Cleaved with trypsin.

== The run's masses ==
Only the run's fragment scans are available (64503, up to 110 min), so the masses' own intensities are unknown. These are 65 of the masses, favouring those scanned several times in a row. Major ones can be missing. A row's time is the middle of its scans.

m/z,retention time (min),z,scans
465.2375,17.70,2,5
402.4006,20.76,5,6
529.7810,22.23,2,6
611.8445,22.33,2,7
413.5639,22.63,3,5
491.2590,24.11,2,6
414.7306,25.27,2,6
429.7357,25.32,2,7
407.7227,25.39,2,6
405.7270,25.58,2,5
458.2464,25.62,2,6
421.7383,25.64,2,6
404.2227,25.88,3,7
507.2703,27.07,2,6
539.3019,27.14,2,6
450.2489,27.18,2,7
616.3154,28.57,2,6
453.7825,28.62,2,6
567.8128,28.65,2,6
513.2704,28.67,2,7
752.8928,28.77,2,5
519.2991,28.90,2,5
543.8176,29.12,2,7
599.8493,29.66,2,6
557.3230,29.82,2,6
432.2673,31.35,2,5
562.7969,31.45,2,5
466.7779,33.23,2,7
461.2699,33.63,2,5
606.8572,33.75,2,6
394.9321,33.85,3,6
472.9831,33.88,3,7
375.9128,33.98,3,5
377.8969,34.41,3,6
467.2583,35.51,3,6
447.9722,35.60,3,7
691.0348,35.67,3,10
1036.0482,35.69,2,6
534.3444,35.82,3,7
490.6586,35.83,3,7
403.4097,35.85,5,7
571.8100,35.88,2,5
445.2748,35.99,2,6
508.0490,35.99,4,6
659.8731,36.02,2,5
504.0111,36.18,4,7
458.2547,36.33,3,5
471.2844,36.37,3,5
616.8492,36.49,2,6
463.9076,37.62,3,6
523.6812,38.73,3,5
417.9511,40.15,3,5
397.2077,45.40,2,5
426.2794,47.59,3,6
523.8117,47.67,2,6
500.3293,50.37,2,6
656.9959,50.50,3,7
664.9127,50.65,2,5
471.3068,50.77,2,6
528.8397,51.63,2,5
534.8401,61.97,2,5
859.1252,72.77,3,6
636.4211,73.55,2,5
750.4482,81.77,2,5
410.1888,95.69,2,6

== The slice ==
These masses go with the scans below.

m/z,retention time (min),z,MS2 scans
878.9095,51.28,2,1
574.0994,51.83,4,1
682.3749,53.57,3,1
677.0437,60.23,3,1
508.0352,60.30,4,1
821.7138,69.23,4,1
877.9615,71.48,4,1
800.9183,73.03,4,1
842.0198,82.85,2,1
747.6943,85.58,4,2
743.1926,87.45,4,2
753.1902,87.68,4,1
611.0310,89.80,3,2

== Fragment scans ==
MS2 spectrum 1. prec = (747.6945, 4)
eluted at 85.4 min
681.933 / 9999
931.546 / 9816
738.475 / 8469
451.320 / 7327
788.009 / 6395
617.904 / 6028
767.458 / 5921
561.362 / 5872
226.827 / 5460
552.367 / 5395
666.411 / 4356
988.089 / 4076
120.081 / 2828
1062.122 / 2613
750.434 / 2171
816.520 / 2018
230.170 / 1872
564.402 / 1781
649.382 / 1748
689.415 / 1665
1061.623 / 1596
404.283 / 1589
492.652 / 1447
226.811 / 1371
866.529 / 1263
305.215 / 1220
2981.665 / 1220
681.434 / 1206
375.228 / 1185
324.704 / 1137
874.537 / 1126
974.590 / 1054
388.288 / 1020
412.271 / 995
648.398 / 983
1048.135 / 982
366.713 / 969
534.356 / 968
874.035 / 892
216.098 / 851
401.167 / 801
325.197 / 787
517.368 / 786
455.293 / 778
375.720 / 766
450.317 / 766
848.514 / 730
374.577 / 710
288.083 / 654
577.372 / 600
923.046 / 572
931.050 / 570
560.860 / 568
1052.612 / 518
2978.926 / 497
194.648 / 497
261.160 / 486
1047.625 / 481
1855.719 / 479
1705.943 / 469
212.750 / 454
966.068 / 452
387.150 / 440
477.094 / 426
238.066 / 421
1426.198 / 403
Peak annotations:
- 451.320: y1
- 552.367: y2
- 666.411: y3
- 767.458: y4
- 866.529: y5
- 404.283: b1
- 517.368: b2
- 689.415: b4
- 561.362: b5(2+)
- 617.904: b6(2+)
- 681.933: b7(2+)
- 738.475: b8(2+)
- 788.009: b9(2+)
- 816.520: b10(2+)
- 874.035: b11(2+)
- 931.546: b12(2+)
- 988.089: b13(2+)
- 1061.623: b14(2+)
- 534.356: y2-H2O
- 648.398: y3-H2O
- 649.382: y3-NH3
- 324.704: y3-H2O(2+)
- 325.197: y3-NH3(2+)
- 750.434: y4-NH3
- 375.228: y4-H2O(2+)
- 375.720: y4-NH3(2+)
- 848.514: y5-H2O
- 1052.612: b14-H2O(2+)
- 216.098: int. TN
- 261.160: int. LF
- 288.083: int. GDD
- 387.150: int. VGDD
- 401.167: int. GDDL
- 120.081: imm F
- 305.215: tag ion
- 874.537: b11(2+) 13C
- 1062.122: b14(2+) 13C
Sequence: (+304.21)-VLGDK(+304.21)IQLVGDDLFVTNTK(+304.21)
Chance of being right: 0.99

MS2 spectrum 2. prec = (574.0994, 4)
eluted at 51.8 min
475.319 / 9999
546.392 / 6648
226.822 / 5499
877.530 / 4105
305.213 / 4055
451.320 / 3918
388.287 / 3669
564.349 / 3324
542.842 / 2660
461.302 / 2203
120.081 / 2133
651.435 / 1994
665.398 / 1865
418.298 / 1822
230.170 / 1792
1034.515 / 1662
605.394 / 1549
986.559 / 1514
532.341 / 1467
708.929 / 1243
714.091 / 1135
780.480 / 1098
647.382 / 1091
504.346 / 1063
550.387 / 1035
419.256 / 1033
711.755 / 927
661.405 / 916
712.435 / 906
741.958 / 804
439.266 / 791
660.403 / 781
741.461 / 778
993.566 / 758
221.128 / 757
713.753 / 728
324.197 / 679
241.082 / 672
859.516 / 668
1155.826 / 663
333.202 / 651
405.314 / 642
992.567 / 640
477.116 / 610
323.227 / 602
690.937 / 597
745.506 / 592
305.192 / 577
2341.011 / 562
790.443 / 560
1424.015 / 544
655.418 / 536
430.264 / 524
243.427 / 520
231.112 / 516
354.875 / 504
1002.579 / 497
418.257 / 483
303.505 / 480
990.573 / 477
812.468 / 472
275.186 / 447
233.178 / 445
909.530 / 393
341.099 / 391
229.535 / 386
Peak annotations:
- 451.320: y1
- 550.387: y2
- 651.435: y3
- 780.480: y4
- 877.530: y5
- 439.266: y5(2+)
- 655.418: y6(2+)
- 690.937: y7(2+)
- 741.461: y8(2+)
- 564.349: b2
- 665.398: b3
- 333.202: b3(2+)
- 812.468: b4
- 708.929: b7(2+)
- 859.516: y5-H2O
- 430.264: y5-H2O(2+)
- 647.382: b3-H2O
- 324.197: b3-H2O(2+)
- 605.394: int. TAK(+304.21)
- 120.081: imm F
- 305.213: tag ion
- 741.958: y8(2+) 13C
Sequence: MK(+304.21)TFTAK(+304.21)PETVK(+304.21)
Chance of being right: 0.99

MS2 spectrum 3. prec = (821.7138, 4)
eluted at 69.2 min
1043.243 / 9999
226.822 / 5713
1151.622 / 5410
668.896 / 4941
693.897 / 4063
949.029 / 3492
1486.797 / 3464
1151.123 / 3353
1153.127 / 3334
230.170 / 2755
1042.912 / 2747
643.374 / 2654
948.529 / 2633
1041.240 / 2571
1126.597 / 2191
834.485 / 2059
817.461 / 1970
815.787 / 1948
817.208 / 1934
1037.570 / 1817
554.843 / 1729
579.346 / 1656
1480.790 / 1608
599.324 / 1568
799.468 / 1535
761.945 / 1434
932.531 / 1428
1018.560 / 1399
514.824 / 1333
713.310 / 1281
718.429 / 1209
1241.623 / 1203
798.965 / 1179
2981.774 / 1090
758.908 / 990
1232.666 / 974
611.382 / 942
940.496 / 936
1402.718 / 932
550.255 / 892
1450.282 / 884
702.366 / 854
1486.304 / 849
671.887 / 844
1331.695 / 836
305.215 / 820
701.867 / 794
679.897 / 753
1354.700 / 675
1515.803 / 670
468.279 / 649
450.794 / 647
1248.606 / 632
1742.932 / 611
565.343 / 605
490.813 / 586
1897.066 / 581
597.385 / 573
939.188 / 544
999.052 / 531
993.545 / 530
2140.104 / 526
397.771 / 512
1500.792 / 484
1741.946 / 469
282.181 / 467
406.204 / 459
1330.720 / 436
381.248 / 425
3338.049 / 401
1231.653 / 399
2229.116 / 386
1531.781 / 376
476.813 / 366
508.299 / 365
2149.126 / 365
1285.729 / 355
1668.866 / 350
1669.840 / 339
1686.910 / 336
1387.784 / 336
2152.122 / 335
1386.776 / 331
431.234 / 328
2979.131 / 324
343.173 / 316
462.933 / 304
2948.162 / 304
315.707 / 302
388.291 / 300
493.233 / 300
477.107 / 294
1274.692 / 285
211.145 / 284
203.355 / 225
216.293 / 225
Peak annotations:
- 406.204: y4
- 493.233: y5
- 550.255: y6
- 1331.695: y10
- 1402.718: y11
- 701.867: y11(2+)
- 1515.803: y12
- 948.529: y16(2+)
- 999.052: y17(2+)
- 468.279: b1
- 450.794: b2(2+)
- 514.824: b3(2+)
- 579.346: b4(2+)
- 1285.729: b5
- 643.374: b5(2+)
- 1386.776: b6
- 693.897: b6(2+)
- 798.965: b8(2+)
- 834.485: b9(2+)
- 1668.866: y14-NH3
- 282.181: int. PLA
- 381.248: int. PLAV
- 305.215: tag ion
- 702.366: y11(2+) 13C
- 799.468: b8(2+) 13C
- 949.029: y16(2+) 13C
- 1387.784: b6 13C
Sequence: (+304.21)-YK(+304.21)QEQTPLAVIAGK(+304.21)EYGSGSSR isolated at M+2
Chance of being right: 0.99

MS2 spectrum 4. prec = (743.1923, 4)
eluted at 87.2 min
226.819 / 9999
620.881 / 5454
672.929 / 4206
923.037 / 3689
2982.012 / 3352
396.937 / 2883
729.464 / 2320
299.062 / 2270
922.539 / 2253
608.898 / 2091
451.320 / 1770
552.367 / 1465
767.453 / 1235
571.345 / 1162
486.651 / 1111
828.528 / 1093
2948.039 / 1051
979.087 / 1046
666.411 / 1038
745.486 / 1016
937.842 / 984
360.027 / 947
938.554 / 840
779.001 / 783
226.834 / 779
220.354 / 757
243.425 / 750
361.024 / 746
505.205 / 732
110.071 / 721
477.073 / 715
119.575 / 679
Relative to scan 1, the neutral mass is about 18.01 Da lighter. The peaks in common include that scan's y1, y2, y3 and y4. Shifted by that mass, divided by the ion's charge: that scan's b6(2+) to 608.898, b7(2+) to 672.929, b8(2+) to 729.464, b9(2+) to 779.001, b12(2+) to 922.539.
Peak annotations:
- 451.320: y1
- 552.367: y2
- 666.411: y3
- 767.453: y4
- 608.898: b6(2+)
- 672.929: b7(2+)
- 729.464: b8(2+)
- 779.001: b9(2+)
- 922.539: b12(2+)
- 979.087: b13(2+)
- 923.037: b12(2+) 13C
Sequence: (+304.21)-VLGD(-18.01)K(+304.21)IQLVGDDLFVTNTK(+304.21)
Chance of being right: 0.85

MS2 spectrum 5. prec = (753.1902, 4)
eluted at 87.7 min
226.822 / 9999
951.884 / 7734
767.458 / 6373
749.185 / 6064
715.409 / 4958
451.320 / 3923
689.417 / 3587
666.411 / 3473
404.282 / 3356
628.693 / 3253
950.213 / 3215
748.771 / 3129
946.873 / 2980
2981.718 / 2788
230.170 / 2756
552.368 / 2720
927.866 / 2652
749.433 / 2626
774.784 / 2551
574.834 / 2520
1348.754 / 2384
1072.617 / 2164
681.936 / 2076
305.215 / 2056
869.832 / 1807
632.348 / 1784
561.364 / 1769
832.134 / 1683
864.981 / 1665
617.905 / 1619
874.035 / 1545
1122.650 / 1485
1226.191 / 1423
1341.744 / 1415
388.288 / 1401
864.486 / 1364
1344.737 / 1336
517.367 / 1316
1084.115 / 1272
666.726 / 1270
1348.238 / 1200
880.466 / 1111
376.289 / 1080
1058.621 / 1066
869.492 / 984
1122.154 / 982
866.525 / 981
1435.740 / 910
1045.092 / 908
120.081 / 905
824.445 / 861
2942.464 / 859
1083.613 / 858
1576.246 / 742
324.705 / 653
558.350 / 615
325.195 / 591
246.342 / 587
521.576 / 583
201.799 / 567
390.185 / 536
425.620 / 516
Compared with scan 1, this peptide measures about 21.98 Da heavier. The peaks in common include that scan's b6(2+), b7(2+), b11(2+), y1, y2, y3, y4 and y5. Shifted by that mass, divided by the ion's charge: that scan's b14(2+) to 1072.617.
Peak annotations:
- 451.320: y1
- 552.368: y2
- 666.411: y3
- 767.458: y4
- 866.525: y5
- 632.348: y8(2+)
- 1435.740: y10
- 824.445: y12(2+)
- 869.492: y18(3+)
- 404.282: b1
- 517.367: b2
- 689.417: b4
- 561.364: b5(2+)
- 617.905: b6(2+)
- 681.936: b7(2+)
- 874.035: b11(2+)
- 1072.617: b14(2+)
- 1122.154: b15(2+)
- 324.705: y3-H2O(2+)
- 325.195: y3-NH3(2+)
- 376.289: a1
- 120.081: imm F
- 305.215: tag ion
- 869.832: y18(3+) 13C
- 1122.650: b15(2+) 13C
Sequence: (+304.21)-VLGDK(+304.21)IQLVGDDLFVTNTK(+304.21) + a sodium ion in place of a proton (+21.982 Da) (site open)
Chance of being right: 0.90

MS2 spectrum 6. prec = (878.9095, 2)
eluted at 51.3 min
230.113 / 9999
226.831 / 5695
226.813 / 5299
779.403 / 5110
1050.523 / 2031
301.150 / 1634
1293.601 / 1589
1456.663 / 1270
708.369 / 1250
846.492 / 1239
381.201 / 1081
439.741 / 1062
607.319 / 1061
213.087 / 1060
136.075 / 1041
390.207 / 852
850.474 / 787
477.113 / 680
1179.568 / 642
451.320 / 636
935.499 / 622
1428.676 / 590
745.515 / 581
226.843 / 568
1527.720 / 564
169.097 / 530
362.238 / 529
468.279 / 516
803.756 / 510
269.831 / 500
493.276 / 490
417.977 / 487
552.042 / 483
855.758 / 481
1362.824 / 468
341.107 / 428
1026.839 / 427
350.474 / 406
Peak annotations:
- 230.113: y2
- 301.150: y3
- 362.238: b1
- 493.276: b2
- 607.319: b3
- 708.369: b4
- 779.403: b5
- 935.499: b7
- 1050.523: b8
- 1179.568: b9
- 1293.601: b11
- 1456.663: b12
- 1527.720: b13
- 213.087: y2-NH3
- 1428.676: a12
- 169.097: int. AP
- 136.075: imm Y
Sequence: (+304.21)-GMNTAVGDEGGYAPN
Chance of being right: 0.99

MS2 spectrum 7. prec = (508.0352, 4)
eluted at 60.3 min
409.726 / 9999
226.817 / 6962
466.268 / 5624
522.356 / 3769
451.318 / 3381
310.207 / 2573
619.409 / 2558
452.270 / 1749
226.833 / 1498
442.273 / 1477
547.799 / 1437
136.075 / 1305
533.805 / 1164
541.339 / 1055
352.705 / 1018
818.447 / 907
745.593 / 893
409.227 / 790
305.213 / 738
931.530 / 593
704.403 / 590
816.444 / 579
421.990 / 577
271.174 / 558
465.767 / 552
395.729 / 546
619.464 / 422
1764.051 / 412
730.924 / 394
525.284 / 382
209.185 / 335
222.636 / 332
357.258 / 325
Peak annotations:
- 451.318: y1
- 522.356: y2
- 619.409: y3
- 310.207: y3(2+)
- 442.273: b1
- 541.339: b2
- 271.174: b2(2+)
- 704.403: b3
- 352.705: b3(2+)
- 818.447: b4
- 409.726: b4(2+)
- 931.530: b5
- 466.268: b5(2+)
- 547.799: b6(2+)
- 136.075: imm Y
- 305.213: tag ion
Sequence: (+304.21)-HVYNLYMNAPAK(+304.21)
Chance of being right: 0.99

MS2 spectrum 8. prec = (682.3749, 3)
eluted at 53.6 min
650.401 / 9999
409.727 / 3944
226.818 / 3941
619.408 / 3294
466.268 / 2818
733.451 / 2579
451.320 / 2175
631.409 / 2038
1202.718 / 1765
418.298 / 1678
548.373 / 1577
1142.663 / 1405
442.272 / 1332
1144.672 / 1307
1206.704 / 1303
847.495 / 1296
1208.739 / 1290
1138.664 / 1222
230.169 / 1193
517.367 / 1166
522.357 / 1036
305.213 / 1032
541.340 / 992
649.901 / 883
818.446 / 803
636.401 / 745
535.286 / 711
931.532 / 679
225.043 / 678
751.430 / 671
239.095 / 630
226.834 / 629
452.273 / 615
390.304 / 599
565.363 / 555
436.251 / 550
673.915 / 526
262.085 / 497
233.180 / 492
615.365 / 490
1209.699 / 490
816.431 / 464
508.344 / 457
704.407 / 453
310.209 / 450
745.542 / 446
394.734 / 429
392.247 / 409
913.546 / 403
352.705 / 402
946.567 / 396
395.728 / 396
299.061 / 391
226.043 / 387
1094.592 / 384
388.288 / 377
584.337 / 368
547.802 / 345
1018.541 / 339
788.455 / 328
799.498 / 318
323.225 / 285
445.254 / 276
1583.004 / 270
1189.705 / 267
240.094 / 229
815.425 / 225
Against scan 7, this peptide measures about 15.99 Da heavier. Recurring here: that scan's b4(2+), b5, b5(2+), b6(2+), y1, y2, y3 and y3(2+).
Peak annotations:
- 451.320: y1
- 522.357: y2
- 619.408: y3
- 310.209: y3(2+)
- 535.286: y11(3+)
- 442.272: b1
- 541.340: b2
- 704.407: b3
- 352.705: b3(2+)
- 818.446: b4
- 409.727: b4(2+)
- 931.532: b5
- 466.268: b5(2+)
- 1094.592: b6
- 547.802: b6(2+)
- 305.213: tag ion
Sequence: (+304.21)-HVYNLYM(+15.99)NAPAK(+304.21)
Chance of being right: 0.98
Likely co-fragmented peptide: (+304.21)-LVNPANK(+304.21), 2+, precursor 682.43. Ions: b2 517.367, y2 565.363, b3 631.409, y3 636.401, y4 733.451, b5 799.498, y5 847.495, b6 913.546, y6 946.567

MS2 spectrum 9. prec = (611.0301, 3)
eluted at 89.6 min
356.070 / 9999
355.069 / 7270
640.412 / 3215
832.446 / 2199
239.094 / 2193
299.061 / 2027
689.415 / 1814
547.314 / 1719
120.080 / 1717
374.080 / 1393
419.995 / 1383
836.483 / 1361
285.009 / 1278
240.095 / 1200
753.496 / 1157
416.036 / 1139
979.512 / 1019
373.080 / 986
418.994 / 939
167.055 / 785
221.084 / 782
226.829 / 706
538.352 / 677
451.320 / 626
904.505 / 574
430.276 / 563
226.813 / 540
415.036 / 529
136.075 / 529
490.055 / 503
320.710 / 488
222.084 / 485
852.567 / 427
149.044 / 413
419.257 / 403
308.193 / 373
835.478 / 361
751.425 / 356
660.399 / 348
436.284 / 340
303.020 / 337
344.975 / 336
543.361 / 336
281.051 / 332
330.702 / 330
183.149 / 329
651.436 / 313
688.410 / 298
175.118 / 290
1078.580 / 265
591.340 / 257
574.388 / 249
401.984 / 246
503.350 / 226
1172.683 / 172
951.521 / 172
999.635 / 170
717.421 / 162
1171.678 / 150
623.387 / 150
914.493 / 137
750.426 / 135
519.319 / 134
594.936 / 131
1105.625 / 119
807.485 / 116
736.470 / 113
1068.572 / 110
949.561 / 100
Peak annotations:
- 175.118: y1
- 430.276: y4
- 543.361: y5
- 640.412: y6
- 320.710: y6(2+)
- 753.496: y7
- 852.567: y8
- 999.635: y9
- 1171.678: y11
- 419.257: b1
- 547.314: b2
- 660.399: b3
- 717.421: b4
- 832.446: b5
- 979.512: b6
- 1078.580: b7
- 623.387: y6-NH3
- 736.470: y7-NH3
- 519.319: a2
- 951.521: a6
- 120.080: imm F
- 1172.683: y11 13C
Sequence: (+304.21)-NQLGDFVLPIAAIR
Chance of being right: 0.99

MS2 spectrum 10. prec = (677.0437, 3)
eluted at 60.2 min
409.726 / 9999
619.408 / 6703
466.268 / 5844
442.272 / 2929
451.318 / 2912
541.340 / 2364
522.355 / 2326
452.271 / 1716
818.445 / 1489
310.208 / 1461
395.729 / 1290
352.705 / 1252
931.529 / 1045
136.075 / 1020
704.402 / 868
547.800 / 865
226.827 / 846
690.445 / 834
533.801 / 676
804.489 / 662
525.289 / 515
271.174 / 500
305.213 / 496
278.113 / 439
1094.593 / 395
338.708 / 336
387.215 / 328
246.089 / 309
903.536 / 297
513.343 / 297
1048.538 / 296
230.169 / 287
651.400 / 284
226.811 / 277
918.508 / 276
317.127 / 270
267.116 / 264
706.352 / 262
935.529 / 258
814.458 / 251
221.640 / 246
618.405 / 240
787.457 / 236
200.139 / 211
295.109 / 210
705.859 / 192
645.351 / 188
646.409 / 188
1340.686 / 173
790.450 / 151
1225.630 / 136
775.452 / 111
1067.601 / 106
Same neutral mass as scan 7, at another charge and at about the same time. Shared peaks include that scan's b4(2+), b5, b5(2+), b6(2+), y1, y2, y3 and y3(2+).
Peak annotations:
- 451.318: y1
- 522.355: y2
- 619.408: y3
- 310.208: y3(2+)
- 690.445: y4
- 804.489: y5
- 935.529: y6
- 442.272: b1
- 221.640: b1(2+)
- 541.340: b2
- 271.174: b2(2+)
- 704.402: b3
- 352.705: b3(2+)
- 818.445: b4
- 409.726: b4(2+)
- 931.529: b5
- 466.268: b5(2+)
- 1094.593: b6
- 547.800: b6(2+)
- 1225.630: b7
- 705.859: b9(2+)
- 787.457: y5-NH3
- 918.508: y6-NH3
- 513.343: a2
- 790.450: a4
- 903.536: a5
- 246.089: int. MN
- 267.116: int. YM-CO
- 278.113: int. YN
- 295.109: int. YM
- 317.127: int. MNA
- 136.075: imm Y
- 305.213: tag ion
Sequence: (+304.21)-HVYNLYMNAPAK(+304.21)
Chance of being right: 0.99

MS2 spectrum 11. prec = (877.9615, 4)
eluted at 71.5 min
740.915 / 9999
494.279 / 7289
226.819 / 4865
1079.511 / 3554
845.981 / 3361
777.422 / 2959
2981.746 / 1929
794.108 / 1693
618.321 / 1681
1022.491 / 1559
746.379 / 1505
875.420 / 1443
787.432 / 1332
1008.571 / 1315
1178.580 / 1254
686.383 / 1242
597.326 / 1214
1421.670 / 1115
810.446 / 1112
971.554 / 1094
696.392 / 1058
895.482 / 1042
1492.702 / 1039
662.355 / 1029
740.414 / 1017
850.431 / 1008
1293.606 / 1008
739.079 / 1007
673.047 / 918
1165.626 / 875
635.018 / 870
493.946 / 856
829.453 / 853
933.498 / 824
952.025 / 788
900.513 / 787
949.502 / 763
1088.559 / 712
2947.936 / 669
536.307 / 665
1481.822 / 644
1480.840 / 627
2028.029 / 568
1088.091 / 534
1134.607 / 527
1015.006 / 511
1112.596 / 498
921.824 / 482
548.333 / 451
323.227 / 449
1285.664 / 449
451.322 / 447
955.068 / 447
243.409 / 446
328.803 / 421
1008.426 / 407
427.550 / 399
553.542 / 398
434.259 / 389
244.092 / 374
Peak annotations:
- 618.321: y6
- 746.379: y7
- 875.420: y8
- 1022.491: y9
- 1079.511: y10
- 1178.580: y11
- 1293.606: y12
- 1421.670: y14
- 1492.702: y15
- 434.259: b1
- 933.498: b5
- 740.915: b7(2+)
- 494.279: b7(3+)
- 895.482: b10(2+)
- 597.326: b10(3+)
- 952.025: b11(2+)
- 635.018: b11(3+)
- 1008.571: b12(2+)
- 696.392: b13(3+)
- 739.079: b15(3+)
- 1165.626: b16(2+)
- 777.422: b16(3+)
- 810.446: b17(3+)
- 829.453: b18(3+)
- 244.092: int. GAD
- 536.307: int. PPDLI
- 548.333: int. DK(+304.21)
Sequence: (+304.21)-EDRLDK(+304.21)DPPDLIAGADVGFEQGGEVTR isolated at M+1
Chance of being right: 0.99

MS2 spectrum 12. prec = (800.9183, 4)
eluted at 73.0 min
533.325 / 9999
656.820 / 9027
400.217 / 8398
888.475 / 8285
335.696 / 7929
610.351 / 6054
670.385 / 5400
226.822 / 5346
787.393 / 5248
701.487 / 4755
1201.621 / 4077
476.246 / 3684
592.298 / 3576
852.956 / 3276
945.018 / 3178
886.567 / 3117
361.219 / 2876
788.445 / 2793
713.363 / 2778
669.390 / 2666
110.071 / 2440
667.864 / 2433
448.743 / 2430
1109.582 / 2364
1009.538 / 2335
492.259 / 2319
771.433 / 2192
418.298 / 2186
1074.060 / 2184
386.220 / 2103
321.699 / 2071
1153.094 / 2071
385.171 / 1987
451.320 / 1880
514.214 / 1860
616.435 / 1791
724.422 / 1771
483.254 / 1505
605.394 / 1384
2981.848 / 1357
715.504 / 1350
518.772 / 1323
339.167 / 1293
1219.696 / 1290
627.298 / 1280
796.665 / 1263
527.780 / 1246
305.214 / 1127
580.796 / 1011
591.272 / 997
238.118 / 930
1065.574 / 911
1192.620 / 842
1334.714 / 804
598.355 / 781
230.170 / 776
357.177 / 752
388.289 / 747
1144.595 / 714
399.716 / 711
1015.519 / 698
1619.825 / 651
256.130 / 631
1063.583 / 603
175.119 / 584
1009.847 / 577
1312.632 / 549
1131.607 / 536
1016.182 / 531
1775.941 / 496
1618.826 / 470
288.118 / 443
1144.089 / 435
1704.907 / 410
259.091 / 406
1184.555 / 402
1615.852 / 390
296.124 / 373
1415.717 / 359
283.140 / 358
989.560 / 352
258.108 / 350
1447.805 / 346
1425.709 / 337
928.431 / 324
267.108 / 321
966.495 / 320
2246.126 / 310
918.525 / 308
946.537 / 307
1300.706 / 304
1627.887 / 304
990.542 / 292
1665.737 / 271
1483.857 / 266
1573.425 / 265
Peak annotations:
- 175.119: y1
- 361.219: y3
- 476.246: y4
- 591.272: y5
- 787.393: y7
- 1219.696: y8
- 610.351: y8(2+)
- 1334.714: y9
- 667.864: y9(2+)
- 1447.805: y10
- 1704.907: y12
- 852.956: y12(2+)
- 1775.941: y13
- 888.475: y13(2+)
- 945.018: y14(2+)
- 1009.538: y15(2+)
- 1074.060: y16(2+)
- 1109.582: y17(2+)
- 1153.094: y18(2+)
- 1201.621: y19(2+)
- 418.298: b1
- 533.325: b2
- 670.385: b3
- 335.696: b3(2+)
- 400.217: b4(2+)
- 448.743: b5(2+)
- 492.259: b6(2+)
- 527.780: b7(2+)
- 592.298: b8(2+)
- 1312.632: b9
- 656.820: b9(2+)
- 1425.709: b10
- 713.363: b10(2+)
- 1144.089: y18-H2O(2+)
- 1192.620: y19-H2O(2+)
- 483.254: b6-H2O(2+)
- 518.772: b7-H2O(2+)
- 796.665: prec-NH3(4+)
- 238.118: int. PSA-H2O
- 256.130: int. PSA
- 258.108: int. EQ
- 259.091: int. EE
- 267.108: int. HE
- 288.118: int. SAE
- 357.177: int. QLD
- 385.171: int. EPSA
- 514.214: int. PSAEE
- 627.298: int. PSAEEI
- 110.071: imm H
- 305.214: tag ion
- 1144.595: y18-H2O(2+) 13C
Sequence: (+304.21)-LDHEPSAEEIAEQLDK(+304.21)PVDDVSR
Chance of being right: 0.99

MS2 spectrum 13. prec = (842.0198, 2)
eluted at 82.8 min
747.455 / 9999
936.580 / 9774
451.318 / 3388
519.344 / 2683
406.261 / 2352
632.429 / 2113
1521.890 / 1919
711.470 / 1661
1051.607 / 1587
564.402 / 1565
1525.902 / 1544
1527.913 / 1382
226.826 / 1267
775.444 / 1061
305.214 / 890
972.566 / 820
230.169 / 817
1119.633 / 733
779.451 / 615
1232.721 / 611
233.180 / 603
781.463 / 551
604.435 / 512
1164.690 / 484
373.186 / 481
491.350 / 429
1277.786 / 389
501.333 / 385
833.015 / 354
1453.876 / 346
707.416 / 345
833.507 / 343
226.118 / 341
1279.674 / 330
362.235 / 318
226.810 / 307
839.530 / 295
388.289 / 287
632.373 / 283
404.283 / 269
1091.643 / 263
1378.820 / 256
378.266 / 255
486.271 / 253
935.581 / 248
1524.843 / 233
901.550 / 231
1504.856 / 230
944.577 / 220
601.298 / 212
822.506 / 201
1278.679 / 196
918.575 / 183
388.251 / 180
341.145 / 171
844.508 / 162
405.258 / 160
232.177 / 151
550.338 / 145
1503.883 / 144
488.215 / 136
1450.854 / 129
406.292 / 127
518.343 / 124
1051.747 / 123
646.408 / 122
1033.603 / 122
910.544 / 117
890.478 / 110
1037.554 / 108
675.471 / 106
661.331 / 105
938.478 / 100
Peak annotations:
- 451.318: y1
- 564.402: y2
- 711.470: y3
- 839.530: y4
- 936.580: y5
- 1051.607: y6
- 1164.690: y7
- 1277.786: y8
- 406.261: b1
- 519.344: b2
- 632.429: b3
- 747.455: b4
- 844.508: b5
- 972.566: b6
- 1119.633: b7
- 1232.721: b8
- 822.506: y4-NH3
- 1033.603: y6-H2O
- 501.333: b2-H2O
- 378.266: a1
- 491.350: a2
- 604.435: a3
- 944.577: a6
- 1091.643: a7
- 833.015: prec-H2O(2+)
- 833.507: prec-NH3(2+)
- 226.118: int. PQ
- 341.145: int. DPQ
- 373.186: int. PQF
- 486.271: int. PQFL
- 488.215: int. DPQF
- 305.214: tag ion
Sequence: (+304.21)-TLIDPQFLK(+304.21)
Chance of being right: 0.99

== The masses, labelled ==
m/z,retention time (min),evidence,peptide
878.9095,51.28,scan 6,(+304.21)-GMNTAVGDEGGYAPN
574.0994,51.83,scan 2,MK(+304.21)TFTAK(+304.21)PETVK(+304.21)
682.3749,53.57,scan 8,(+304.21)-HVYNLYM(+15.99)NAPAK(+304.21)
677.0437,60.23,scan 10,(+304.21)-HVYNLYMNAPAK(+304.21)
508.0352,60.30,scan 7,(+304.21)-HVYNLYMNAPAK(+304.21)
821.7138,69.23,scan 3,(+304.21)-YK(+304.21)QEQTPLAVIAGK(+304.21)EYGSGSSR isolated at M+2
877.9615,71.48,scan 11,(+304.21)-EDRLDK(+304.21)DPPDLIAGADVGFEQGGEVTR isolated at M+1
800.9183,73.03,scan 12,(+304.21)-LDHEPSAEEIAEQLDK(+304.21)PVDDVSR
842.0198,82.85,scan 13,(+304.21)-TLIDPQFLK(+304.21)
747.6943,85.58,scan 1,(+304.21)-VLGDK(+304.21)IQLVGDDLFVTNTK(+304.21)
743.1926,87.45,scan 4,(+304.21)-VLGD(-18.01)K(+304.21)IQLVGDDLFVTNTK(+304.21)
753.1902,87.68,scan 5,"(+304.21)-VLGDK(+304.21)IQLVGDDLFVTNTK(+304.21) and a sodium ion in place of a proton (+21.982 Da), position not fixed by the fragments"
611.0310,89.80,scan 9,(+304.21)-NQLGDFVLPIAAIR